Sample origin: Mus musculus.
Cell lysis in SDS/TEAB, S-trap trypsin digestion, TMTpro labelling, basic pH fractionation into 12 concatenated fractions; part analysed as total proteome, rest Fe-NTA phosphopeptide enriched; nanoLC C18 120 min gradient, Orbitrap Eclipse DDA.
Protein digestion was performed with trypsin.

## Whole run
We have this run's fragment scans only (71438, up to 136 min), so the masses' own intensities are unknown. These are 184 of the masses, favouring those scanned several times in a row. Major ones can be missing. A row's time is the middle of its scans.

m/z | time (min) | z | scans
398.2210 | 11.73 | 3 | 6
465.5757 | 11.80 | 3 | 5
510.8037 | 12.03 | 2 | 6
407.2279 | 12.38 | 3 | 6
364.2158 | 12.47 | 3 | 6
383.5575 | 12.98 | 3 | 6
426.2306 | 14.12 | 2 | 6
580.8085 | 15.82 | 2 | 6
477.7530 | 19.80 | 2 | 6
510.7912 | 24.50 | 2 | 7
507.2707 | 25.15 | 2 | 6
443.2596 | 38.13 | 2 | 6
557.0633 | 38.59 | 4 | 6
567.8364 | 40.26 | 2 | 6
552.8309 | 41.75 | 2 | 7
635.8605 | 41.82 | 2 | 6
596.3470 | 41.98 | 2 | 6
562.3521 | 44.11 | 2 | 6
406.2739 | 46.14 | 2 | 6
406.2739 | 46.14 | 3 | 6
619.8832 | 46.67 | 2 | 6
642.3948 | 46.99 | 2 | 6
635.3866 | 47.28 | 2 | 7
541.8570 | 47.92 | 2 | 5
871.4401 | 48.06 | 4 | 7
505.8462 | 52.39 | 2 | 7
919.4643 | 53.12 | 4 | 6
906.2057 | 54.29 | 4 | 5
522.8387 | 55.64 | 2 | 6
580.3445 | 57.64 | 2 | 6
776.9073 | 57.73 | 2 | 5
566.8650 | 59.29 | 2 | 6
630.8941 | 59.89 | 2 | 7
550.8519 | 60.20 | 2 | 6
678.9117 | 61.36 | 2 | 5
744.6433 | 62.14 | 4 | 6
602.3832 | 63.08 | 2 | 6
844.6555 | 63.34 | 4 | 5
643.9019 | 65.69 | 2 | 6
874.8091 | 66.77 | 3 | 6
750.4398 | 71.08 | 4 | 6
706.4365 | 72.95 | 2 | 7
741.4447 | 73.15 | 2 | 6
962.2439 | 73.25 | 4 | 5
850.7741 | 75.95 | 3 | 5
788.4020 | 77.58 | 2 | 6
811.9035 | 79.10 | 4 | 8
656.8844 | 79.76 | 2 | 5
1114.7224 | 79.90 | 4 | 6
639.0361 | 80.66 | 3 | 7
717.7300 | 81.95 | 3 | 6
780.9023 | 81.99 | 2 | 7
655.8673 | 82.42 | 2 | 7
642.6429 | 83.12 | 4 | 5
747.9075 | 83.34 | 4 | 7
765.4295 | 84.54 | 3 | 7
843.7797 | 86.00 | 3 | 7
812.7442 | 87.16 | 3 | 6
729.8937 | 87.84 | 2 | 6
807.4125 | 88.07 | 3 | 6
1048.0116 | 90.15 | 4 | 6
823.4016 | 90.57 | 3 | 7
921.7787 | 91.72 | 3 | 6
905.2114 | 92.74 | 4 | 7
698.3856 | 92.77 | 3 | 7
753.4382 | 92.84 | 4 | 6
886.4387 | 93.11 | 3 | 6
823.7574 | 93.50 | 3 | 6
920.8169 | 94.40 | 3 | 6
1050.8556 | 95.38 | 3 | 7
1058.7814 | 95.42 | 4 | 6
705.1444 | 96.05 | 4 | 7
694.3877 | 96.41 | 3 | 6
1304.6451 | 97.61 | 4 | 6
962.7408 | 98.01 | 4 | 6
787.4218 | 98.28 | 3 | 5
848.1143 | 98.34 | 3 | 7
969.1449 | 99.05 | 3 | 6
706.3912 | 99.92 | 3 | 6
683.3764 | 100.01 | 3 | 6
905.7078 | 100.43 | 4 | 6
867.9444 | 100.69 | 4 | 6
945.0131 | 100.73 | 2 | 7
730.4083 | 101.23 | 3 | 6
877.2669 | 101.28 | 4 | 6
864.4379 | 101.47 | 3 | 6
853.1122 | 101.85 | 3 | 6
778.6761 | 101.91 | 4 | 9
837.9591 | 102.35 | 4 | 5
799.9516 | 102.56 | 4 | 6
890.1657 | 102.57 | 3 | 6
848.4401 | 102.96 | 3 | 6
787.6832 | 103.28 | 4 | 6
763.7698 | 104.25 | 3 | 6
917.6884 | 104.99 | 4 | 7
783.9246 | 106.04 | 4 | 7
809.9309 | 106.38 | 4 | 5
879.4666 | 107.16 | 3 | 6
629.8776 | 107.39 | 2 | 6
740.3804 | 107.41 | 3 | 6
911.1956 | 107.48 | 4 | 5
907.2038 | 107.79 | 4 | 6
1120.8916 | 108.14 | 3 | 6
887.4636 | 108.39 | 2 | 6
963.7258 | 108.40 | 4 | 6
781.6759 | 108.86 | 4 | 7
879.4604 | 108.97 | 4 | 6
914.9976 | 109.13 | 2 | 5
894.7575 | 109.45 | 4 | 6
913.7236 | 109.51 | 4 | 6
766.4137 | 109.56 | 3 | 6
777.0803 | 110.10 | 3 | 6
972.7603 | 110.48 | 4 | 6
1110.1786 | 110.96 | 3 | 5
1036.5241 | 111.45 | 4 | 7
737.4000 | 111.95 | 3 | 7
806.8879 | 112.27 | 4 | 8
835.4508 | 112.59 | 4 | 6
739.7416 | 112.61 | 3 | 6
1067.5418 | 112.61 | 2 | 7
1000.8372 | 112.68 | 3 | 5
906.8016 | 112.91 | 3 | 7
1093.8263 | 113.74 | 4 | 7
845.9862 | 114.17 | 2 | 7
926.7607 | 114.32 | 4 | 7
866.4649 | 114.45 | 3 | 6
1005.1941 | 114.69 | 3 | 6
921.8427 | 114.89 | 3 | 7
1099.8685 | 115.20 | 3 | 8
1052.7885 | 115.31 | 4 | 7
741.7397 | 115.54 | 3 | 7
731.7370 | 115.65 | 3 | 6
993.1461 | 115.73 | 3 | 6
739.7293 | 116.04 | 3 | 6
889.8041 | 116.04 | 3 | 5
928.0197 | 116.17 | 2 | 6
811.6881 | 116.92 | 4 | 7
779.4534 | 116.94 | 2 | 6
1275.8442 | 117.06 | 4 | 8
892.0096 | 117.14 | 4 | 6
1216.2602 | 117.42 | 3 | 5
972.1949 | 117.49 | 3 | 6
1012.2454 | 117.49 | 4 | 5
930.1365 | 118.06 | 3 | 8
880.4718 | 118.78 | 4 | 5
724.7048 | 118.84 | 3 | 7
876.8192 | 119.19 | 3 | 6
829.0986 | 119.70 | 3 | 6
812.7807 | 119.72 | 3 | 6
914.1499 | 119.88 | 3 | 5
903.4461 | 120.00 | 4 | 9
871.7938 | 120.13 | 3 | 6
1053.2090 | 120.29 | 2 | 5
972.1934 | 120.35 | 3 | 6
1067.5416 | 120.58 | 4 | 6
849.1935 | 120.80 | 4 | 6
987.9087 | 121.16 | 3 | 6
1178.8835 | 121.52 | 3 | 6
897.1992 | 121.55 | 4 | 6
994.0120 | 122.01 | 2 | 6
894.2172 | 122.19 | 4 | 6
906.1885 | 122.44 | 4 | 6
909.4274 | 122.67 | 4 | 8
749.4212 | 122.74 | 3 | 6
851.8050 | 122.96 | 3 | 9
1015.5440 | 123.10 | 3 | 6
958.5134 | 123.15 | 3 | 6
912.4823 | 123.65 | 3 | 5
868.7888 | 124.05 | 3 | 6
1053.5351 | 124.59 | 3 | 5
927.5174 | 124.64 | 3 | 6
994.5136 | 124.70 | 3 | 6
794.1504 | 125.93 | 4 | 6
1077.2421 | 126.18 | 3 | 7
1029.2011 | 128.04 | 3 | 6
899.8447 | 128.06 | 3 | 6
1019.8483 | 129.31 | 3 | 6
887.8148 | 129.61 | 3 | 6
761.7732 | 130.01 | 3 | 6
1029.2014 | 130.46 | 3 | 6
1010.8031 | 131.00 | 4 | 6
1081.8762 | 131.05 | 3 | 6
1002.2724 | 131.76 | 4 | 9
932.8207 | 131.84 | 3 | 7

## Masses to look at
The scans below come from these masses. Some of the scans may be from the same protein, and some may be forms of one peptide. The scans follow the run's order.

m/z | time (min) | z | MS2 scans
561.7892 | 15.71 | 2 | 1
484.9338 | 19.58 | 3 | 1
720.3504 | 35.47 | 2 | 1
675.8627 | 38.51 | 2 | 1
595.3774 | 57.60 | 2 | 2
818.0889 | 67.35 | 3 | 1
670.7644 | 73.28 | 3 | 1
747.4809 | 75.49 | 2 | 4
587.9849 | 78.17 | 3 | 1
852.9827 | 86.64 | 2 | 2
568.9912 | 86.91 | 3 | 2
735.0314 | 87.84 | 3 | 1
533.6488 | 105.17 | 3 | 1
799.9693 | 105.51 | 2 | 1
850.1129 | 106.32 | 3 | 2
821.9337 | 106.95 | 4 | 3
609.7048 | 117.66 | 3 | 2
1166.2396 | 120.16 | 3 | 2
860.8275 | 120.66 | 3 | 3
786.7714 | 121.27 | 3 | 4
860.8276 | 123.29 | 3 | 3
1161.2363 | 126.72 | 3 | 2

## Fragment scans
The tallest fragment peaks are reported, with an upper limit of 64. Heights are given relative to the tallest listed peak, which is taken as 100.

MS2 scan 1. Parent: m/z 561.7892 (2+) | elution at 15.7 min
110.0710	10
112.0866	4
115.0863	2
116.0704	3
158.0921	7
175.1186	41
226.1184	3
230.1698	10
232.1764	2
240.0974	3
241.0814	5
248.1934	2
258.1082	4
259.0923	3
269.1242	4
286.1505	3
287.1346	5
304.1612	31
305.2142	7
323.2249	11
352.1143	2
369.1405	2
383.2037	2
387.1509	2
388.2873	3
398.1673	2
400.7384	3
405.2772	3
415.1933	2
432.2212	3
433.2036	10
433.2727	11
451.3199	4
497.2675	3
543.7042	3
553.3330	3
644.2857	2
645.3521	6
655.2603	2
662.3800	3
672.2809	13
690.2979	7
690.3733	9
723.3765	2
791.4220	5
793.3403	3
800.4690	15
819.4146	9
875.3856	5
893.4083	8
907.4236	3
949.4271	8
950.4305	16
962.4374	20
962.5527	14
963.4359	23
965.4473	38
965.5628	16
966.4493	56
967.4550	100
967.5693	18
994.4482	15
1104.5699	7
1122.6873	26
Top hit: (+304.21)-QEEGAER, 90%
From: RBPJ-interacting and tubulin-associated protein 1 (Rita1, D3Z228)
Interpreted peaks: 175.1186 (y1) | 304.1612 (y2) | 433.2727 (b1) | 819.4146 (b5) | 158.0921 (y1-NH3) | 305.2142 (cleaved tag) | 690.2979 (y6) | 287.1346 (y2-NH3) | 791.4220 (a5) | 112.0866 (imm(R-NH3)) | 432.2212 (y4) | 405.2772 (a1) | 286.1505 (y2-H2O) | 415.1933 (y4-NH3)

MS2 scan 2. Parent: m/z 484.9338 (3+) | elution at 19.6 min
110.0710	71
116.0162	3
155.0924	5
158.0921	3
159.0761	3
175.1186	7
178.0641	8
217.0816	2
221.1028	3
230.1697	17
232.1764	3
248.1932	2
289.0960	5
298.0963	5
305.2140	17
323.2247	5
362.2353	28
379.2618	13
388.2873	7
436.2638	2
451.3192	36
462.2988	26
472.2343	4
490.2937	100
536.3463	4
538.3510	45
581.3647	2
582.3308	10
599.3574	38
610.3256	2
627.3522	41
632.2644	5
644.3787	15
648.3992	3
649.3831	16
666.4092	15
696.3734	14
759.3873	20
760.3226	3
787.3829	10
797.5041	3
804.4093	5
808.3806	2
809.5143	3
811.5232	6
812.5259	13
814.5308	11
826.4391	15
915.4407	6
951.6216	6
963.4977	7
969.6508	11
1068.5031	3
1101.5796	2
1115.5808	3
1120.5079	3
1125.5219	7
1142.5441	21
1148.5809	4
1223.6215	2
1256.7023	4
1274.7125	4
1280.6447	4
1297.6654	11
Top hit: (+304.21)-GQHC(+57.02)QSK(+304.21), 99%
From: Tetratricopeptide repeat protein 1 (Ttc1, Q91Z38)
Interpreted peaks: 490.2937 (b2) | 110.0710 (imm(H)) | 538.3510 (y2) | 627.3522 (b3) | 599.3574 (a3) | 451.3192 (y1) | 362.2353 (b1) | 462.2988 (a2) | 759.3873 (a4) | 305.2140 (cleaved tag) | 649.3831 (y3-NH3) | 666.4092 (y3) | 826.4391 (y4) | 787.3829 (b4) | 963.4977 (y5) | 915.4407 (b5) | 298.0963 (int. HC(+57.02)) | 289.0960 (int. C(+57.02)Q) | 648.3992 (y3-H2O) | 610.3256 (b3-NH3)

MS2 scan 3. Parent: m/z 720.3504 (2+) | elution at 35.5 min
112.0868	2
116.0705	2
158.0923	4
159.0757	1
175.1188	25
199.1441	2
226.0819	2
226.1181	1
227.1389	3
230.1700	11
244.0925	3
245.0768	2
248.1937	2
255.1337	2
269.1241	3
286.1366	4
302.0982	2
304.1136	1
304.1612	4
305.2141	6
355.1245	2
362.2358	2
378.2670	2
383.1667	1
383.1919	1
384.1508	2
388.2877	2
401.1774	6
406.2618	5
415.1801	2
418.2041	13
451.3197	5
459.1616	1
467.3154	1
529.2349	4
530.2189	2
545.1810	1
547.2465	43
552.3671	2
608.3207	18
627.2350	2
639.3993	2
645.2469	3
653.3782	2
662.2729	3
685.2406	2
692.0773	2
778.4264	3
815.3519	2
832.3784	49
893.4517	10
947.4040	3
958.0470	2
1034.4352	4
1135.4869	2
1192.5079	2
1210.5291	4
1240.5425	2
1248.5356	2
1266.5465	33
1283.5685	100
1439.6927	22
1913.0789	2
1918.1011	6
Top hit: (+304.21)-TSDLGDENER, 99%
From: Serine hydrolase RBBP9 (Rbbp9, O88851)
Interpreted peaks: 832.3784 (y7) | 547.2465 (y4) | 175.1188 (y1) | 1439.6927 (prec) | 608.3207 (b3) | 418.2041 (y3) | 893.4517 (b6) | 305.2141 (cleaved tag) | 401.1774 (y3-NH3) | 406.2618 (b1) | 1034.4352 (y9) | 158.0923 (y1-NH3) | 529.2349 (y4-H2O) | 304.1612 (y2) | 645.2469 (y5-NH3) | 662.2729 (y5) | 778.4264 (b5) | 947.4040 (y8) | 244.0925 (int. EN) | 226.0819 (int. EN-H2O) | 530.2189 (y4-NH3) | 112.0868 (imm(R-NH3)) | 815.3519 (y7-NH3) | 245.0768 (int. DE) | 378.2670 (a1) | 415.1801 (int. LGDE) | 302.0982 (int. GDE)

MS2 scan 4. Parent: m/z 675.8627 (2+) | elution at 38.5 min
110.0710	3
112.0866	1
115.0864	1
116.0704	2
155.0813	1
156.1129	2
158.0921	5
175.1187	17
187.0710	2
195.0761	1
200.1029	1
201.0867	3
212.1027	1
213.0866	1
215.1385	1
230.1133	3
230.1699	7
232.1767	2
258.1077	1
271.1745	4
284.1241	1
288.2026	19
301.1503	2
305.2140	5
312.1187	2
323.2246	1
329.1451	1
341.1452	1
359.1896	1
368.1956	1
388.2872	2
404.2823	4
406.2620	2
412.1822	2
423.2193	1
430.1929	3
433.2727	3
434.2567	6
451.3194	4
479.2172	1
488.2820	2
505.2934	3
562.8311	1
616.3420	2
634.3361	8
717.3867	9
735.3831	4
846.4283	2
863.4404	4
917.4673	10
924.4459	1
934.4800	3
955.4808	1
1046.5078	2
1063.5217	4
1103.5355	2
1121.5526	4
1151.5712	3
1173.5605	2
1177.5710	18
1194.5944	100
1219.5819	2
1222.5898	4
Top hit: (+304.21)-EAETQAEIR, 99%
From: Ecotropic viral integration site 5 protein (Evi5, P97366)
Interpreted peaks: 288.2026 (y2) | 175.1187 (y1) | 917.4673 (y8) | 717.3867 (y6) | 634.3361 (b3) | 434.2567 (b1) | 305.2140 (cleaved tag) | 158.0921 (y1-NH3) | 1063.5217 (b7) | 271.1745 (y2-NH3) | 863.4404 (b5) | 735.3831 (b4) | 505.2934 (b2) | 430.1929 (int. AETQ) | 934.4800 (b6) | 488.2820 (y4) | 406.2620 (a1) | 616.3420 (y5) | 301.1503 (int. TQA) | 846.4283 (y7) | 329.1451 (int. QAE) | 112.0866 (imm(R-NH3))

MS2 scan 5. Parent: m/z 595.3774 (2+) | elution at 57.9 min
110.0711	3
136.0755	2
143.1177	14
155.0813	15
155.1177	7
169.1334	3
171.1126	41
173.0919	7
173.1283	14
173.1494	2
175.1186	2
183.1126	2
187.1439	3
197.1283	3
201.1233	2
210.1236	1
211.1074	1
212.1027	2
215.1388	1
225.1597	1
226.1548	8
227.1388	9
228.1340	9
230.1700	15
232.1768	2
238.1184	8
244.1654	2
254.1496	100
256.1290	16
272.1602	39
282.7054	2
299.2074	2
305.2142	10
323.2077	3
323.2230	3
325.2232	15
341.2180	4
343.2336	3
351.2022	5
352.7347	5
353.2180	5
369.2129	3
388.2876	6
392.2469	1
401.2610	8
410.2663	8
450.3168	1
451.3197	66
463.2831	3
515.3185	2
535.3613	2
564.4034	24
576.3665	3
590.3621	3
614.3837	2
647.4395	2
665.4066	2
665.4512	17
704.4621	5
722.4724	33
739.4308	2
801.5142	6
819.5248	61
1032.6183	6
Top hit: VATVPGTLK(+304.21), 99%
From: Large ribosomal subunit protein uL30 (Rpl7, P14148)
Interpreted peaks: 254.1496 (b3-H2O) | 451.3197 (y1) | 819.5248 (y5) | 171.1126 (b2) | 272.1602 (b3) | 722.4724 (y4) | 564.4034 (y2) | 665.4512 (y3) | 256.1290 (int. PGT) | 155.0813 (int. PG) | 143.1177 (a2) | 173.1283 (int. TV-CO) | 305.2142 (cleaved tag) | 410.2663 (y5²⁺) | 238.1184 (int. PGT-H2O) | 401.2610 (y5-H2O²⁺) | 173.0919 (int. AT) | 801.5142 (y5-H2O) | 353.2180 (b4-H2O) | 352.7347 (y4-H2O²⁺) | 704.4621 (y4-H2O) | 169.1334 (int. VP-CO) | 197.1283 (int. VP) | 369.2129 (int. ATVP) | 187.1439 (int. TL-CO) | 183.1126 (int. TV-H2O) | 647.4395 (y3-H2O) | 244.1654 (a3) | 739.4308 (b8) | 201.1233 (int. TV) | 215.1388 (int. TL)

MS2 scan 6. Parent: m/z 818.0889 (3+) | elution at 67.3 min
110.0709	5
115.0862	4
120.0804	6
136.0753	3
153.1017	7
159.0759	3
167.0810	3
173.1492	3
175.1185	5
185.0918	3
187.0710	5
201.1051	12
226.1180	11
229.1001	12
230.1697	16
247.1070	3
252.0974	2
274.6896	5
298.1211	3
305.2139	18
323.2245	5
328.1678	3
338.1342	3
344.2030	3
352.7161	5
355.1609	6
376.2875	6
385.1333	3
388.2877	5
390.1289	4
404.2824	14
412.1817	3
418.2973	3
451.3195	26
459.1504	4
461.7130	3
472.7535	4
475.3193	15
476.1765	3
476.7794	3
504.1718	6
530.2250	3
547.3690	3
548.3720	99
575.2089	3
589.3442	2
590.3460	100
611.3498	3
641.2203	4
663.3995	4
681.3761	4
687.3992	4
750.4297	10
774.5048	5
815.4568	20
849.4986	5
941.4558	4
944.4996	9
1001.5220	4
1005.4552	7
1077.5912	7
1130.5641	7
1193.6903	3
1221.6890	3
Top hit: (+304.21)-VADPQEGESASPMVSDPK(+304.21), 99%
From: Tetratricopeptide repeat protein 1 (Ttc1, Q91Z38)
Interpreted peaks: 590.3460 (b3) | 548.3720 (y2) | 451.3195 (y1) | 815.4568 (b5) | 305.2139 (cleaved tag) | 475.3193 (b2) | 404.2824 (b1) | 229.1001 (int. PM) | 201.1051 (int. PM-CO) | 226.1180 (int. PQ) | 750.4297 (y4) | 944.4996 (b6) | 1130.5641 (b8) | 1077.5912 (y7) | 355.1609 (int. PQE) | 376.2875 (a1) | 274.6896 (y2²⁺) | 849.4986 (y5) | 187.0710 (int. AD) | 663.3995 (y3) | 1001.5220 (b7) | 687.3992 (b4) | 412.1817 (int. ADPQ) | 530.2250 (int. PMVSD) | 159.0759 (int. SA) | 328.1678 (int. PMV) | 185.0918 (int. SP) | 167.0810 (int. SP-H2O)

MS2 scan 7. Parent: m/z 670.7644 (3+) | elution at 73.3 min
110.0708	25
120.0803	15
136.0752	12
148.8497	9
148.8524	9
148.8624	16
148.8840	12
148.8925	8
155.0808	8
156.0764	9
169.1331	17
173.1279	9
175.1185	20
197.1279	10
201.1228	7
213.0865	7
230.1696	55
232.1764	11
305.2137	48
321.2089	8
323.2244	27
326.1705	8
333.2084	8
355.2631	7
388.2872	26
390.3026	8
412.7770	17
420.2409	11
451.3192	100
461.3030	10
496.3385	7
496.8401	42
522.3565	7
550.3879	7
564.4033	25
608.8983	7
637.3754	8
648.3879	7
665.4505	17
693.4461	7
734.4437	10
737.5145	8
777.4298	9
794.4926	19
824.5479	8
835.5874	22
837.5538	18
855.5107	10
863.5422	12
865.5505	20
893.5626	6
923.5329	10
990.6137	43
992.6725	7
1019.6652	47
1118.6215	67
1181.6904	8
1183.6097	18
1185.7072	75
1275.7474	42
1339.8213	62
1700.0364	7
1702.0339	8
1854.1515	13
Top hit: (+304.21)-K(+304.21)VP(+15.99)AVPETLK(+304.21), 40%; (+304.21)-K(+304.21)VP(+15.99)APVETLK(+304.21), 20%; (+304.21)-K(+304.21)VPAVP(+15.99)ETLK(+304.21), 10%
From: Large ribosomal subunit protein uL30 (Rpl7, P14148), if the peptide is right
Interpreted peaks, taking the likeliest candidate: 451.3192 (y1) | 305.2137 (cleaved tag) | 990.6137 (y6) | 564.4033 (y2) | 794.4926 (y4) | 665.4505 (y3) | 737.5145 (b1) | 608.8983 (b6²⁺)

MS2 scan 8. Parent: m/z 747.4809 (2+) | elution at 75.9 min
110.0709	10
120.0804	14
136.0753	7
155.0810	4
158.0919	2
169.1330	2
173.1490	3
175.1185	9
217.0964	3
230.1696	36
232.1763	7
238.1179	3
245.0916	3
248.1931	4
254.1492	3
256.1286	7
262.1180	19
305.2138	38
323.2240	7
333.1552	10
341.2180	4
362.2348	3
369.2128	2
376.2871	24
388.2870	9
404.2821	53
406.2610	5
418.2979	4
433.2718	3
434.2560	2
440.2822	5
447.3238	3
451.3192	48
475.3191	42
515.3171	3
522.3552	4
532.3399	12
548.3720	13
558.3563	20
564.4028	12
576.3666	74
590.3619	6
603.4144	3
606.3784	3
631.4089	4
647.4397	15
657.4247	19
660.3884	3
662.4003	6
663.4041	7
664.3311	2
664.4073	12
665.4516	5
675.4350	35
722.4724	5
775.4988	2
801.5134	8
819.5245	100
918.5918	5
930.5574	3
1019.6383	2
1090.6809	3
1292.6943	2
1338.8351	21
Against scan 5, the neutral mass is about 304.21 Da heavier. The peaks in common include that scan's y1, y2, y3, y4 and y5. Shifted by that mass: that scan's b2 to 475.3191, b3 to 576.3666.
Top hit: (+304.21)-VATVPGTLK(+304.21), 99%
From: Large ribosomal subunit protein uL30 (Rpl7, P14148)
Interpreted peaks: 819.5245 (y5) | 576.3666 (b3) | 404.2821 (b1) | 451.3192 (y1) | 475.3191 (b2) | 305.2138 (cleaved tag) | 675.4350 (b4) | 376.2871 (a1) | 558.3563 (b3-H2O) | 657.4247 (b4-H2O) | 647.4397 (y3-H2O) | 548.3720 (a3) | 564.4028 (y2) | 801.5134 (y5-H2O) | 256.1286 (int. PGT) | 722.4724 (y4) | 918.5918 (y6) | 665.4516 (y3) | 155.0810 (int. PG) | 1090.6809 (y8) | 238.1179 (int. PGT-H2O) | 930.5574 (b7) | 447.3238 (a2) | 254.1492 (int. VPG) | 369.2128 (int. ATVP) | 1019.6383 (y7)

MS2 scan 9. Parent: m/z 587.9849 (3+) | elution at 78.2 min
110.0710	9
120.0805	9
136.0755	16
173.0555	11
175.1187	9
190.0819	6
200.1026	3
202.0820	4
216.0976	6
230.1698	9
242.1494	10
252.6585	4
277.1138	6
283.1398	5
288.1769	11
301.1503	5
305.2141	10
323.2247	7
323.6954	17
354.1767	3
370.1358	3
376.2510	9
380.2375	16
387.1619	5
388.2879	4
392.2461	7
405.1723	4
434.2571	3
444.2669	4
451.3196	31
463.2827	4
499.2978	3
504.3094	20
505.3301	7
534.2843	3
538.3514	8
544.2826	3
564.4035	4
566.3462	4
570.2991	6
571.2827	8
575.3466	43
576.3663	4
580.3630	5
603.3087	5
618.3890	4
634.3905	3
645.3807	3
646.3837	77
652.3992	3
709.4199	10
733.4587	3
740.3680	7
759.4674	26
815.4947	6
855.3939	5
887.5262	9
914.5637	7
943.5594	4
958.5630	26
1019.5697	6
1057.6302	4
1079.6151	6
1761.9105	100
Top hit: (+304.21)-AQAALQAVNSVQSGN, 99%
From: Polypyrimidine tract-binding protein 1 (Ptbp1, P17225)
Interpreted peaks: 646.3837 (b4) | 575.3466 (b3) | 958.5630 (b7) | 759.4674 (b5) | 504.3094 (b2) | 173.0555 (y2-NH3) | 305.2141 (cleaved tag) | 376.2510 (b1) | 887.5262 (b6) | 190.0819 (y2) | 277.1138 (y3) | 283.1398 (int. VNS-H2O) | 301.1503 (int. VNS) | 387.1619 (y4-H2O) | 618.3890 (a4) | 405.1723 (y4) | 1057.6302 (b8)

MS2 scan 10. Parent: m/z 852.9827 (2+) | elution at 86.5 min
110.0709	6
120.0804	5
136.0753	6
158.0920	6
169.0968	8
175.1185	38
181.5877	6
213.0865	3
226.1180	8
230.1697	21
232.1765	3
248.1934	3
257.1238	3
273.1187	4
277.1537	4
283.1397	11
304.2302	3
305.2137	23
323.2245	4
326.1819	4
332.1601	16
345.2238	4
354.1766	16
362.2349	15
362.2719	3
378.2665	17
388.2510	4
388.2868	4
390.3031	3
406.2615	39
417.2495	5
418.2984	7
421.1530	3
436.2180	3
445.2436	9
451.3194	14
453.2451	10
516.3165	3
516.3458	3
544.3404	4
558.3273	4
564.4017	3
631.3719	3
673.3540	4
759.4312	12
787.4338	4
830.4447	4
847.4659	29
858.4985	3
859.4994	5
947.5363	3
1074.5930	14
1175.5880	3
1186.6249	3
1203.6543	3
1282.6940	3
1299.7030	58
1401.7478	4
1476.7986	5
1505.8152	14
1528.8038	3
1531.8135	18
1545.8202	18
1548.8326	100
Top hit: (+304.21)-TPQGAVPAYLLDR, 99%
From: Ribosome biogenesis protein NSA2 homolog (Nsa2, Q9CR47)
Interpreted peaks: 1299.7030 (y12) | 406.2615 (b1) | 175.1185 (y1) | 847.4659 (y7) | 305.2137 (cleaved tag) | 378.2665 (a1) | 354.1766 (int. PQGA) | 332.1601 (int. PAY) | 1074.5930 (y10) | 759.4312 (b5) | 283.1397 (int. PQG) | 453.2451 (int. PQGAV) | 445.2436 (int. PAYL) | 136.0753 (imm(Y)) | 158.0920 (y1-NH3) | 273.1187 (y2-NH3) | 558.3273 (int. PAYLL) | 673.3540 (int. PAYLLD) | 830.4447 (y7-NH3) | 257.1238 (int. QGA) | 516.3165 (y4) | 858.4985 (b6) | 631.3719 (b3)

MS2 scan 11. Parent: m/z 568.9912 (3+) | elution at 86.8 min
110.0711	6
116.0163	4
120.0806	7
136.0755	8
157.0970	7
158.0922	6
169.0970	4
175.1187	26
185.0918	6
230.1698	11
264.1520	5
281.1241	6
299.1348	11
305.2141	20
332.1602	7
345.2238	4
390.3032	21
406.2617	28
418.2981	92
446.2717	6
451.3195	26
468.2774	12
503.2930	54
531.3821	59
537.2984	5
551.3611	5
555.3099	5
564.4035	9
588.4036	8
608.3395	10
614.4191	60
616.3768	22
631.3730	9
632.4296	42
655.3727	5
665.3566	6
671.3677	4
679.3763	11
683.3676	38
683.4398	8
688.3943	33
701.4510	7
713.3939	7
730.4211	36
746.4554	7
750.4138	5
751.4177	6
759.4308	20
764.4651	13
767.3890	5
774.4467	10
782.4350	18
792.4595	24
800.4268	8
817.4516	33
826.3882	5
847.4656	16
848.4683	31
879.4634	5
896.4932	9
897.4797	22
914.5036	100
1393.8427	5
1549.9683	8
Same neutral mass as scan 10, in a different charge state and at about the same time. Shared peaks include that scan's b1, b3, b5, y1 and y7.
Top hit: (+304.21)-TPQGAVPAYLLDR, 90%
From: Ribosome biogenesis protein NSA2 homolog (Nsa2, Q9CR47)
Interpreted peaks: 688.3943 (b4) | 406.2617 (b1) | 175.1187 (y1) | 759.4308 (b5) | 305.2141 (cleaved tag) | 847.4656 (y7) | 679.3763 (y5) | 631.3730 (b3) | 136.0755 (imm(Y)) | 158.0922 (y1-NH3) | 750.4138 (y6) | 671.3677 (b4-NH3)

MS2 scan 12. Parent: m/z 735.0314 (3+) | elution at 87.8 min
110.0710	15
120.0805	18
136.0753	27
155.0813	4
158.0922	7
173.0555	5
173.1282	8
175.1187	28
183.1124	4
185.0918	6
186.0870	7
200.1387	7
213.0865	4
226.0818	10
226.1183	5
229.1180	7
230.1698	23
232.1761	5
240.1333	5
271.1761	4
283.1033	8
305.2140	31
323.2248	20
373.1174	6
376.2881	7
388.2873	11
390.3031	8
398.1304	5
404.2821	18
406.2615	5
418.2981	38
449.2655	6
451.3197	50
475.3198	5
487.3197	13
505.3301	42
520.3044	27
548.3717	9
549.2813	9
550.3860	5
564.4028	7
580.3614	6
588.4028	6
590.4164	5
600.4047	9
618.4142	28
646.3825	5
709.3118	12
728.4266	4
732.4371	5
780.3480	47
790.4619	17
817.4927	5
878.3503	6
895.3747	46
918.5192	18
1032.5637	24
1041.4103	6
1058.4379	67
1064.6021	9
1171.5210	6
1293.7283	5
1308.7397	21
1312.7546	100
Top hit: (+304.21)-LSLDGQNIYN(+0.98)AC(+57.02)C(+57.02)TLR, 99%
From: Polypyrimidine tract-binding protein 1 (Ptbp1, P17225)
Interpreted peaks: 1058.4379 (y8) | 780.3480 (y6) | 895.3747 (y7) | 505.3301 (b2) | 418.2981 (b1) | 305.2140 (cleaved tag) | 175.1187 (y1) | 618.4142 (b3) | 136.0753 (imm(Y)) | 1032.5637 (b7) | 918.5192 (b6) | 790.4619 (b5) | 487.3197 (b2-H2O) | 709.3118 (y5) | 600.4047 (b3-H2O) | 549.2813 (y4) | 390.3031 (a1) | 186.0870 (int. GQ) | 158.0922 (y1-NH3) | 229.1180 (int. LD) | 878.3503 (y7-NH3) | 1171.5210 (y9) | 1041.4103 (y8-NH3) | 173.0555 (int. DG) | 590.4164 (a3) | 271.1761 (y2-NH3)

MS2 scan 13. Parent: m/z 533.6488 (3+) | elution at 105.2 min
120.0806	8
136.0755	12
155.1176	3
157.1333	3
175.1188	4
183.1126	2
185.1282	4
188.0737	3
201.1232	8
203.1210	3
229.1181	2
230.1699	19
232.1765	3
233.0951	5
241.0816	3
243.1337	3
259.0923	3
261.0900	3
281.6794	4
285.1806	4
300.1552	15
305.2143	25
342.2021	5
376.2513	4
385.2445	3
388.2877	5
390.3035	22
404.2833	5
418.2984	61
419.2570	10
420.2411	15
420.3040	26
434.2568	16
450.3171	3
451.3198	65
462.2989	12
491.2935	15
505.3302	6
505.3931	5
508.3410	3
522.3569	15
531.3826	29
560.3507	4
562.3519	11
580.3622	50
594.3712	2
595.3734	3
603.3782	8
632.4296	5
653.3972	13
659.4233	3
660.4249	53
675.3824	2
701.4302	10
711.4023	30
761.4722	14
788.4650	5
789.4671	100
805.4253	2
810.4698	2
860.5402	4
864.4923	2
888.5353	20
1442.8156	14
Top hit: (+304.21)-ILEEVMEK(+304.21), 99%
From: Endoplasmic reticulum junction formation protein lunapark (Lnpk, Q7TQ95)
Interpreted peaks: 789.4671 (b4) | 451.3198 (y1) | 418.2984 (b1) | 660.4249 (b3) | 580.3622 (y2) | 711.4023 (y3) | 531.3826 (b2) | 305.2143 (cleaved tag) | 390.3035 (a1) | 888.5353 (b5) | 761.4722 (a4) | 562.3519 (y2-H2O) | 201.1232 (int. EV-CO) | 632.4296 (a3) | 233.0951 (int. ME-CO) | 281.6794 (y2-H2O²⁺) | 860.5402 (a5) | 241.0816 (int. EE-H2O) | 261.0900 (int. ME) | 259.0923 (int. EE) | 243.1337 (int. LE) | 810.4698 (y4) | 229.1181 (int. EV)

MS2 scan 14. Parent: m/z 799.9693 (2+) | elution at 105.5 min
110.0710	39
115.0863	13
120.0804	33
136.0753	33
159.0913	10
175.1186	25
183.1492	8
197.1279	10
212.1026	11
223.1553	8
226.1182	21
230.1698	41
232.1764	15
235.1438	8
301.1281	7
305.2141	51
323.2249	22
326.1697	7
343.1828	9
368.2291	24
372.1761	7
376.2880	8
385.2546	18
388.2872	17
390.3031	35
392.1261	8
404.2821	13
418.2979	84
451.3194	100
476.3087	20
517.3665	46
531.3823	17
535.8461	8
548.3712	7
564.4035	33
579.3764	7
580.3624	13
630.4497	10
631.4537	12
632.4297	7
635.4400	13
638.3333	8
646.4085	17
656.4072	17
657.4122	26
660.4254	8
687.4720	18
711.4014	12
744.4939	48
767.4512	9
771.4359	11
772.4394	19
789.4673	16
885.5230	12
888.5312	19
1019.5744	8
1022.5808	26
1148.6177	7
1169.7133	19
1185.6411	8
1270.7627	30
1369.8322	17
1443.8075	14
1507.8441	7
The same neutral mass as scan 13, at another charge and at about the same time. Shared peaks include scan 13's b1, b2, b3, b4, b5, y1, y2 and y3.
Top hit: (+304.21)-ILEEVMEK(+304.21), 99%
From: Endoplasmic reticulum junction formation protein lunapark (Lnpk, Q7TQ95)
Interpreted peaks: 451.3194 (y1) | 418.2979 (b1) | 305.2141 (cleaved tag) | 390.3031 (a1) | 888.5312 (b5) | 531.3823 (b2) | 789.4673 (b4) | 580.3624 (y2) | 711.4014 (y3) | 660.4254 (b3) | 1019.5744 (b6) | 632.4297 (a3) | 372.1761 (int. LEE) | 1148.6177 (b7)
Likely interfering peptide: (+304.21)-LVIGGPQQLYHLDATVPLR (3+), giving 175.1186 (y1) | 385.2546 (y3) | 517.3665 (b2) | 630.4497 (b3) | 656.4072 (y6) | 687.4720 (b4) | 744.4939 (b5) | 771.4359 (y7)

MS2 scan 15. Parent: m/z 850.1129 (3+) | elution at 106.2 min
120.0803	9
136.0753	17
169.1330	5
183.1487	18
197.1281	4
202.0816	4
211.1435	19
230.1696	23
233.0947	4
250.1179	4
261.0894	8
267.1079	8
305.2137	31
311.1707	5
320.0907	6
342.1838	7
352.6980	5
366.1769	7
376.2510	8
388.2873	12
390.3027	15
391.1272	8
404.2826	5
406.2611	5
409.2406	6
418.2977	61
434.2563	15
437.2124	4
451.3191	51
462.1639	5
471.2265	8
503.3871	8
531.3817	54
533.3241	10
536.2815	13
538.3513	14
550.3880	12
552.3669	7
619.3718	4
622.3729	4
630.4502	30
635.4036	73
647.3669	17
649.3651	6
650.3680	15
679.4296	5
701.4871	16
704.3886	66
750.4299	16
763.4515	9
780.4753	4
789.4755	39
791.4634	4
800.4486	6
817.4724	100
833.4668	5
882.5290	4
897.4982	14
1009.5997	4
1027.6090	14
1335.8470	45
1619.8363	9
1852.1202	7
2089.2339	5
Top hit: (+304.21)-EVNGLPIMESNYFDPSK(+304.21), 99%
From: NADH dehydrogenase [ubiquinone] 1 beta subcomplex subunit 11, mitochondrial (Ndufb11, O09111)
Interpreted peaks: 817.4724 (b5) | 635.4036 (y3) | 704.3886 (b4) | 451.3191 (y1) | 789.4755 (a5) | 305.2137 (cleaved tag) | 211.1435 (int. LP) | 183.1487 (int. LP-CO) | 136.0753 (imm(Y)) | 647.3669 (b3) | 750.4299 (y4) | 434.2563 (b1) | 1027.6090 (b7) | 538.3513 (y2) | 897.4982 (y5) | 533.3241 (b2) | 120.0803 (imm(F)) | 471.2265 (int. PIME) | 261.0894 (int. ME) | 342.1838 (int. PIM) | 800.4486 (b5-NH3) | 462.1639 (int. MESN) | 406.2611 (a1) | 1009.5997 (b7-H2O) | 619.3718 (a3) | 233.0947 (int. ME-CO) | 202.0816 (int. SN)

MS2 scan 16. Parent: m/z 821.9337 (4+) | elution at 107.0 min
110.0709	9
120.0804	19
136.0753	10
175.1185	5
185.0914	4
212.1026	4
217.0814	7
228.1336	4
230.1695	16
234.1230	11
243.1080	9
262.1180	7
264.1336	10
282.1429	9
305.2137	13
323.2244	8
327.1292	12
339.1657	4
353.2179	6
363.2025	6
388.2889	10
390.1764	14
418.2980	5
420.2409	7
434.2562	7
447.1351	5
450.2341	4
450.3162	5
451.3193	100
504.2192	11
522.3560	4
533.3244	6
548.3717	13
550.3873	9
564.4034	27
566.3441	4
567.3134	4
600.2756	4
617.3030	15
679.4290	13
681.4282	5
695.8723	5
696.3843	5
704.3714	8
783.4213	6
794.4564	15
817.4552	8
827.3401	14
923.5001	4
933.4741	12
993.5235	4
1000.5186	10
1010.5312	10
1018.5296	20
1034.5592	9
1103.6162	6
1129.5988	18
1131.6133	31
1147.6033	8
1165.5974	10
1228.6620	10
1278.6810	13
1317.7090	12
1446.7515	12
Top hit: NFQNIFPPSATLHLSNIPPSVSEDDLK(+304.21), 90%
From: Polypyrimidine tract-binding protein 1 (Ptbp1, P17225)
Interpreted peaks: 451.3193 (y1) | 564.4034 (y2) | 120.0804 (imm(F)) | 794.4564 (y4) | 617.3030 (b5) | 390.1764 (b3) | 305.2137 (cleaved tag) | 679.4290 (y3) | 234.1230 (a2) | 504.2192 (b4) | 264.1336 (int. PPS-H2O) | 1010.5312 (y6) | 243.1080 (int. QN) | 110.0709 (imm(H)) | 1034.5592 (y16²⁺) | 282.1429 (int. PPS) | 217.0814 (int. SE) | 262.1180 (b2) | 695.8723 (y10²⁺) | 447.1351 (int. SEDD) | 228.1336 (int. NI) | 923.5001 (y5) | 600.2756 (b5-NH3) | 185.0914 (int. PS) | 567.3134 (int. PPSATL)

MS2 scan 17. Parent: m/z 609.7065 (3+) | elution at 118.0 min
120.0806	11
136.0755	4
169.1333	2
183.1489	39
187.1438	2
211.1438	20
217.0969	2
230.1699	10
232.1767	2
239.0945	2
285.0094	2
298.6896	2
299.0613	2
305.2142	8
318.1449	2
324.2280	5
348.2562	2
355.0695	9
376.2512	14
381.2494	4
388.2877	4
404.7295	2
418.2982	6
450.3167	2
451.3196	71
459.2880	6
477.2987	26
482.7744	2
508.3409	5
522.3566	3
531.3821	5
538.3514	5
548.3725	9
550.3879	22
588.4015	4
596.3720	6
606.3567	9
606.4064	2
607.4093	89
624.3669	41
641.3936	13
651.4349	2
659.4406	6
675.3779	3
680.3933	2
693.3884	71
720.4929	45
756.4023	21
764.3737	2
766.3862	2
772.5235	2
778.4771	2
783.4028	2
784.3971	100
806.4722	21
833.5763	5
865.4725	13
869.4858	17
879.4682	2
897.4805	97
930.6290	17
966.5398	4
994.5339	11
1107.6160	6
Top hit: (+304.21)-ATFC(+57.02)LPILGVK(+304.21), 99%
From: Ribosome biogenesis protein NSA2 homolog (Nsa2, Q9CR47)
Interpreted peaks: 784.3971 (b4) | 897.4805 (b5) | 607.4093 (y3) | 451.3196 (y1) | 720.4929 (y4) | 624.3669 (b3) | 183.1489 (int. LP-CO) | 477.2987 (b2) | 550.3879 (y2) | 756.4023 (a4) | 211.1438 (int. LP) | 930.6290 (y6) | 869.4858 (a5) | 376.2512 (b1) | 994.5339 (b6) | 120.0806 (imm(F)) | 606.3567 (b3-H2O) | 305.2142 (cleaved tag) | 1107.6160 (b7) | 596.3720 (a3) | 459.2880 (b2-H2O) | 324.2280 (int. LPI) | 833.5763 (y5) | 381.2494 (int. PILG) | 966.5398 (a6) | 522.3566 (y7²⁺) | 348.2562 (a1) | 879.4682 (b5-H2O) | 766.3862 (b4-H2O)

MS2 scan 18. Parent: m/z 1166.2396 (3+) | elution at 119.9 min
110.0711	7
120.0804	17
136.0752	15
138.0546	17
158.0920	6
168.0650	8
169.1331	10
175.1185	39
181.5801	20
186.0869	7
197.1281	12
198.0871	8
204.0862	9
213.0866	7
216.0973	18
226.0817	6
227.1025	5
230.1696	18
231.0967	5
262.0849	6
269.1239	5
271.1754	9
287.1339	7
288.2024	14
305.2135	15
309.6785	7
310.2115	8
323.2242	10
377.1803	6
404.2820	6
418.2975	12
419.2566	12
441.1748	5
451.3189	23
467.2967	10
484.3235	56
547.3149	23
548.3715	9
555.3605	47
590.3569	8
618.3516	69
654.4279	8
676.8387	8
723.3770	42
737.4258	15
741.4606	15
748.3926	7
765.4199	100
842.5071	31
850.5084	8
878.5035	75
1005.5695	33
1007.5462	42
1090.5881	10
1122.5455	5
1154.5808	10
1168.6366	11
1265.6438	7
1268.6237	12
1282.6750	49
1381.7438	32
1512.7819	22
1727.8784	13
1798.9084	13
Top hit: (+304.21)-NQAFIEM(+15.99)NTEEAANTMVNYYTSVAPVLR, 99%
From: Polypyrimidine tract-binding protein 1 (Ptbp1, P17225)
Interpreted peaks: 765.4199 (b4) | 878.5035 (b5) | 618.3516 (b3) | 484.3235 (y4) | 1282.6750 (y11) | 555.3605 (y5) | 1007.5462 (b6) | 175.1185 (y1) | 1005.5695 (y9) | 1381.7438 (y12) | 842.5071 (y8) | 547.3149 (b2) | 1512.7819 (y13) | 216.0973 (int. NT) | 120.0804 (imm(F)) | 741.4606 (y7) | 136.0752 (imm(Y)) | 737.4258 (a4) | 305.2135 (cleaved tag) | 288.2024 (y2) | 1727.8784 (y15) | 1798.9084 (y16) | 197.1281 (int. PV) | 419.2566 (b1) | 1268.6237 (b8) | 1168.6366 (y10) | 1090.5881 (b7-CH4SO) | 1154.5808 (b7) | 467.2967 (y4-NH3) | 169.1331 (int. PV-CO) | 271.1754 (y2-NH3) | 198.0871 (int. NT-H2O) | 850.5084 (a5) | 310.2115 (int. PVL) | 590.3569 (a3) | 654.4279 (y6) | 1265.6438 (y11-NH3) | 287.1339 (int. ANT) | 213.0866 (int. TE-H2O) | 186.0869 (int. AN) | 748.3926 (b4-NH3) | 158.0920 (y1-NH3) | 262.0849 (int. M(+15.99)N) | 377.1803 (int. VNY) | 231.0967 (int. TE) | 441.1748 (int. NYY) | 269.1239 (int. ANT-H2O)

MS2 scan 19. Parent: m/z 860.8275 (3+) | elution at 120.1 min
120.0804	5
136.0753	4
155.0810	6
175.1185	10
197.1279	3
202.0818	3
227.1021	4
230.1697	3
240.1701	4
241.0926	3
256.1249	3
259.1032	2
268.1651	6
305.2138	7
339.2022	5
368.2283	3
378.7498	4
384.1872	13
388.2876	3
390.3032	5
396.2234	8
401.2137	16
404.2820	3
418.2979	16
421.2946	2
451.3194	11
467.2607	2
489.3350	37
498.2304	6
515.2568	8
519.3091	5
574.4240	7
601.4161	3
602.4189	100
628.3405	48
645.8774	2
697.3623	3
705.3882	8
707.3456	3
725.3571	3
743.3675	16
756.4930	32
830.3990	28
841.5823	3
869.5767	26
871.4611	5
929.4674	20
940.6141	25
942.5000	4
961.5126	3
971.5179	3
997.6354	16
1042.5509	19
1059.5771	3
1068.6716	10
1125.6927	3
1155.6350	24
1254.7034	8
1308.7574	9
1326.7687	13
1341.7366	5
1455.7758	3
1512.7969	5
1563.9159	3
Top hit: (+304.21)-IAIPGLAGAGNSVLLVSN(+0.98)LNPER, 99%
From: Polypyrimidine tract-binding protein 1 (Ptbp1, P17225)
Interpreted peaks: 602.4189 (b3) | 628.3405 (y5) | 489.3350 (b2) | 756.4930 (b5) | 830.3990 (y7) | 869.5767 (b6) | 940.6141 (b7) | 1155.6350 (y10) | 929.4674 (y8) | 1042.5509 (y9) | 997.6354 (b8) | 418.2979 (b1) | 743.3675 (y6) | 401.2137 (y3) | 1326.7687 (b12) | 384.1872 (y3-NH3) | 175.1185 (y1) | 1068.6716 (b9) | 1308.7574 (b12-H2O) | 515.2568 (y4) | 1254.7034 (y11) | 396.2234 (int. PGLAG) | 574.4240 (a3) | 305.2138 (cleaved tag) | 268.1651 (int. IPG) | 498.2304 (y4-NH3) | 155.0810 (int. PG) | 390.3032 (a1) | 339.2022 (int. AIPG) | 1512.7969 (y14) | 1341.7366 (y12) | 227.1021 (int. PE) | 725.3571 (y6-H2O) | 1125.6927 (b10) | 841.5823 (a6) | 1455.7758 (y13) | 241.0926 (int. GNS-H2O) | 202.0818 (int. NS) | 467.2607 (int. PGLAGA) | 259.1032 (int. GNS)

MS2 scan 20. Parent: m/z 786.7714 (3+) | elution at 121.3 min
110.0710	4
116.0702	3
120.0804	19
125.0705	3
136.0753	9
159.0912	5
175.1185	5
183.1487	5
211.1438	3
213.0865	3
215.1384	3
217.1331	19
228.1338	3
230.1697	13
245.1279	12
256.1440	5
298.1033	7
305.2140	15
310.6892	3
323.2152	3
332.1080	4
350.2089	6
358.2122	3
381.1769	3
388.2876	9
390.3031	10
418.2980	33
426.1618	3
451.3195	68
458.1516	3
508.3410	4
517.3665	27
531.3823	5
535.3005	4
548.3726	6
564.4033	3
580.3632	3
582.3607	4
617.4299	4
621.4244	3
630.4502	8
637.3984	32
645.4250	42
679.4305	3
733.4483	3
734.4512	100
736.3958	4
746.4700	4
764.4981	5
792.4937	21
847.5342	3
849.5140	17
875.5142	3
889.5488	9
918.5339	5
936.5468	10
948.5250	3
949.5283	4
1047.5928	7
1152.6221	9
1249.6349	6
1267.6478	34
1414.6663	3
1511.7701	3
Top hit: (+304.21)-IVQFGSTDDPFLPWK(+304.21), 99%
From: Serine hydrolase RBBP9 (Rbbp9, O88851)
Interpreted peaks: 734.4512 (y3) | 451.3195 (y1) | 645.4250 (b3) | 1267.6478 (b9) | 418.2980 (b1) | 637.3984 (y2) | 517.3665 (b2) | 792.4937 (b4) | 217.1331 (int. PF-CO) | 120.0804 (imm(F)) | 849.5140 (b5) | 305.2140 (cleaved tag) | 245.1279 (int. PF) | 936.5468 (b6) | 390.3031 (a1) | 1152.6221 (b8) | 1249.6349 (b9-H2O) | 764.4981 (a4) | 159.0912 (imm(W)) | 918.5339 (b6-H2O) | 183.1487 (int. LP-CO) | 617.4299 (a3) | 332.1080 (int. TDD) | 228.1338 (int. VQ) | 358.2122 (int. PFL) | 1511.7701 (b11) | 211.1438 (int. LP) | 847.5342 (y4) | 213.0865 (int. DP) | 310.6892 (y2-NH3²⁺)

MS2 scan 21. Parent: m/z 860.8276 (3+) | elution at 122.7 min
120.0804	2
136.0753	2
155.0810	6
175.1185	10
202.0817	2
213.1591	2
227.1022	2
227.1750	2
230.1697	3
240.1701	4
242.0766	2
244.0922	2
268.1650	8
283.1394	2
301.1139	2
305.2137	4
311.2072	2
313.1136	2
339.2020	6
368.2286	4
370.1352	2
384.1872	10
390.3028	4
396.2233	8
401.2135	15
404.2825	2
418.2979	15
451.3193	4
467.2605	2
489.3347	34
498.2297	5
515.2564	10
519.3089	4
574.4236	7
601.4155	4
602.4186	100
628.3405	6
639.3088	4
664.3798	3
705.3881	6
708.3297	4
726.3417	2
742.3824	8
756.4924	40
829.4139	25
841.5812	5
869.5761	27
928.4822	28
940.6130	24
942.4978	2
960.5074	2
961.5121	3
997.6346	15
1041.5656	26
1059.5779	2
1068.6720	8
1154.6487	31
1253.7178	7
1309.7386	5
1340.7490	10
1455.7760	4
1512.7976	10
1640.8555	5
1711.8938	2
Same precursor as scan 19, but 3 min later. A modification may sit on another residue here, which would move the fragments between the two sites. The peaks in common include that scan's b8, b9, y1, y3, y4, y5, y13 and y14.
Top hit: (+304.21)-IAIPGLAGAGN(+0.98)SVLLVSNLNPER, 99%
From: Polypyrimidine tract-binding protein 1 (Ptbp1, P17225)
Interpreted peaks: 602.4186 (b3) | 756.4924 (b5) | 489.3347 (b2) | 1154.6487 (y10) | 928.4822 (y8) | 869.5761 (b6) | 1041.5656 (y9) | 829.4139 (y7) | 940.6130 (b7) | 401.2135 (y3) | 418.2979 (b1) | 997.6346 (b8) | 515.2564 (y4) | 1512.7976 (y14) | 175.1185 (y1) | 384.1872 (y3-NH3) | 1340.7490 (y12) | 1068.6720 (b9) | 268.1650 (int. IPG) | 742.3824 (y6) | 396.2233 (int. PGLAG) | 1253.7178 (y11) | 574.4236 (a3) | 628.3405 (y5) | 155.0810 (int. PG) | 339.2020 (int. AIPG) | 498.2297 (y4-NH3) | 841.5812 (a6) | 1309.7386 (b12-H2O) | 1640.8555 (y16) | 1455.7760 (y13) | 390.3028 (a1) | 305.2137 (cleaved tag) | 467.2605 (int. PGLAGA) | 227.1022 (int. PE) | 1711.8938 (y17) | 301.1139 (int. GAGN(+0.98)) | 244.0922 (int. AGN(+0.98)) | 213.1591 (int. VL) | 202.0817 (int. SN) | 227.1750 (int. LL)

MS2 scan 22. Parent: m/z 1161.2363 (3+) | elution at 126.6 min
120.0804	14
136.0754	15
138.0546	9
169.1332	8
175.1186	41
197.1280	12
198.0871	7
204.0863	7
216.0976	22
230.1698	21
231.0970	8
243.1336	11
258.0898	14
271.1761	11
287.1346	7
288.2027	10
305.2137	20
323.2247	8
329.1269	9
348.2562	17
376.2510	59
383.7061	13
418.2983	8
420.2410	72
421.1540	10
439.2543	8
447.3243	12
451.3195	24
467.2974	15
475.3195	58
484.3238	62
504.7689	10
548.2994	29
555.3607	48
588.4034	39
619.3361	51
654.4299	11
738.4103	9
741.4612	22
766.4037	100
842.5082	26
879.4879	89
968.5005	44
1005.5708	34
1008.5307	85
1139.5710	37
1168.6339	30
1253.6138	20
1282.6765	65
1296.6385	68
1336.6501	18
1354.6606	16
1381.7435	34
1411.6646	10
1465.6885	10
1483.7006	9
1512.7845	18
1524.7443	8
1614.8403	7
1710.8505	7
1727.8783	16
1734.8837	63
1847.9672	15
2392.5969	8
Against scan 18, this peptide measures about 15.01 Da lighter. The peaks in common include scan 18's y7, y8, y9, y10, y11, y12, y13 and y15. Shifted by that mass: scan 18's b7 to 1139.5710, b8 to 1253.6138.
Top hit: (+304.21)-N(+0.98)QAFIEMNTEEAANTMVNYYTSVAPVLR, 99%
From: Polypyrimidine tract-binding protein 1 (Ptbp1, P17225)
Interpreted peaks: 766.4037 (b4) | 879.4879 (b5) | 1008.5307 (b6) | 420.2410 (b1) | 1282.6765 (y11) | 484.3238 (y4) | 619.3361 (b3) | 555.3607 (y5) | 175.1186 (y1) | 1139.5710 (b7) | 1005.5708 (y9) | 1381.7435 (y12) | 1168.6339 (y10) | 548.2994 (b2) | 842.5082 (y8) | 741.4612 (y7) | 216.0976 (int. NT) | 305.2137 (cleaved tag) | 1253.6138 (b8) | 1336.6501 (b9-H2O) | 1512.7845 (y13) | 1354.6606 (b9) | 1727.8783 (y15) | 467.2974 (y4-NH3) | 136.0754 (imm(Y)) | 120.0804 (imm(F)) | 197.1280 (int. PV) | 654.4299 (y6) | 271.1761 (y2-NH3) | 243.1336 (int. IE) | 288.2027 (y2) | 1465.6885 (b10-H2O) | 1483.7006 (b10) | 738.4103 (a4) | 169.1332 (int. PV-CO) | 231.0970 (int. TE) | 198.0871 (int. NT-H2O) | 1710.8505 (y15-NH3) | 287.1346 (int. ANT)

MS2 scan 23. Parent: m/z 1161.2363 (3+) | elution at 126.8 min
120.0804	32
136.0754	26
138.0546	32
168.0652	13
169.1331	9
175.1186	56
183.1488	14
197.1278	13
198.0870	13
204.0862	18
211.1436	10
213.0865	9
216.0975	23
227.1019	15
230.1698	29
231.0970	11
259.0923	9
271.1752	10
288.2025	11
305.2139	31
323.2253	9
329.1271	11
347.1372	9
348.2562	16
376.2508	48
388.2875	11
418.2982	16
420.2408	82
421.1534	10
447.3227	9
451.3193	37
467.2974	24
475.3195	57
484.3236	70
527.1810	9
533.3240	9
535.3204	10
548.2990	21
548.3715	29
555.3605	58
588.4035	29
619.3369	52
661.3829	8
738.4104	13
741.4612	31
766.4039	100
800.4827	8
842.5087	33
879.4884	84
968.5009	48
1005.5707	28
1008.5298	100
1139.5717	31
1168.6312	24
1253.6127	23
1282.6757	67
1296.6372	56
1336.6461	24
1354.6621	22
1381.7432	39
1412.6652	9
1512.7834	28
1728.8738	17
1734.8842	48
The same precursor as scan 22 and at about the same time. Recurring here: scan 22's y5, y7, y8, y9, y10, y11, y12 and y13.
Top hit: (+304.21)-N(+0.98)QAFIEMNTEEAANTMVNYYTSVAPVLR, 99%
From: Polypyrimidine tract-binding protein 1 (Ptbp1, P17225)
Interpreted peaks: 1008.5298 (b6) | 766.4039 (b4) | 879.4884 (b5) | 420.2408 (b1) | 484.3236 (y4) | 1282.6757 (y11) | 555.3605 (y5) | 175.1186 (y1) | 619.3369 (b3) | 1381.7432 (y12) | 842.5087 (y8) | 120.0804 (imm(F)) | 1139.5717 (b7) | 741.4612 (y7) | 305.2139 (cleaved tag) | 1512.7834 (y13) | 1005.5707 (y9) | 136.0754 (imm(Y)) | 467.2974 (y4-NH3) | 1336.6461 (b9-H2O) | 1168.6312 (y10) | 216.0975 (int. NT) | 1253.6127 (b8) | 1354.6621 (b9) | 548.2990 (b2) | 198.0870 (int. NT-H2O) | 197.1278 (int. PV) | 738.4104 (a4) | 288.2025 (y2) | 329.1271 (int. MNT-H2O) | 231.0970 (int. TE) | 271.1752 (y2-NH3) | 169.1331 (int. PV-CO) | 259.0923 (int. EE) | 213.0865 (int. TE-H2O) | 347.1372 (int. MNT)

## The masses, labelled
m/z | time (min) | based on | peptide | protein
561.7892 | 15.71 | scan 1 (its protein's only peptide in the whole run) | (+304.21)-QEEGAER | Rita1 (rests on one peptide)
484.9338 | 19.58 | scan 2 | (+304.21)-GQHC(+57.02)QSK(+304.21) | Ttc1
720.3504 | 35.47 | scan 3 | (+304.21)-TSDLGDENER | Rbbp9
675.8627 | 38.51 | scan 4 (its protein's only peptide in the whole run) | (+304.21)-EAETQAEIR | Evi5 (rests on one peptide)
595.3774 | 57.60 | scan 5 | VATVPGTLK(+304.21) | Rpl7
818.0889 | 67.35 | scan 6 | (+304.21)-VADPQEGESASPMVSDPK(+304.21) | Ttc1
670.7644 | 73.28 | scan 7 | (+304.21)-K(+304.21)VP(+15.99)AVPETLK(+304.21) (only a guess) | Rpl7, if the peptide is right
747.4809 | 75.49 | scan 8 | (+304.21)-VATVPGTLK(+304.21) | Rpl7
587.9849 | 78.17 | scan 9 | (+304.21)-AQAALQAVNSVQSGN | Ptbp1
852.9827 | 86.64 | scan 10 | (+304.21)-TPQGAVPAYLLDR | Nsa2
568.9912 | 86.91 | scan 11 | (+304.21)-TPQGAVPAYLLDR | Nsa2
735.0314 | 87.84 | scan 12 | (+304.21)-LSLDGQNIYN(+0.98)AC(+57.02)C(+57.02)TLR | Ptbp1
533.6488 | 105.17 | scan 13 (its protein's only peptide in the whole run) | (+304.21)-ILEEVMEK(+304.21) | Lnpk (rests on one peptide)
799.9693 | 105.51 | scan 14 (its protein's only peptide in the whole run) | (+304.21)-ILEEVMEK(+304.21) | Lnpk (rests on one peptide)
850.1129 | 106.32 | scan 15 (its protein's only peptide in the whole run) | (+304.21)-EVNGLPIMESNYFDPSK(+304.21) | Ndufb11 (rests on one peptide)
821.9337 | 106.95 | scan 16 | NFQNIFPPSATLHLSNIPPSVSEDDLK(+304.21) | Ptbp1
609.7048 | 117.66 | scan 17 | (+304.21)-ATFC(+57.02)LPILGVK(+304.21) | Nsa2
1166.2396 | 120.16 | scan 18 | (+304.21)-NQAFIEM(+15.99)NTEEAANTMVNYYTSVAPVLR | Ptbp1
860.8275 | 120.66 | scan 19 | (+304.21)-IAIPGLAGAGNSVLLVSN(+0.98)LNPER | Ptbp1
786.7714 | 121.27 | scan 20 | (+304.21)-IVQFGSTDDPFLPWK(+304.21) | Rbbp9
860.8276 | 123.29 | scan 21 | (+304.21)-IAIPGLAGAGN(+0.98)SVLLVSNLNPER | Ptbp1
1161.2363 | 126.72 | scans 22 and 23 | (+304.21)-N(+0.98)QAFIEMNTEEAANTMVNYYTSVAPVLR | Ptbp1

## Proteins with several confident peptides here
- Scans 2 and 6: 2 peptides of Tetratricopeptide repeat protein 1 (Ttc1, Q91Z38). These scans cover residues 20-44 of its 292 residues.
- Scans 3 and 20: 2 peptides of Serine hydrolase RBBP9 (Rbbp9, O88851). These scans cover residues 100-109 and 130-144 of its 186 residues.
- Scans 9, 12, 16, 18, 19, 21, 22 and 23: 5 peptides of Polypyrimidine tract-binding protein 1 (Ptbp1, P17225). These scans cover residues 94-121, 146-160, 238-253, 350-372 and 469-495 of its 555 residues.
- Scans 10, 11 and 17: 2 peptides of Ribosome biogenesis protein NSA2 homolog (Nsa2, Q9CR47). These scans cover residues 81-93 and 190-200 of its 260 residues.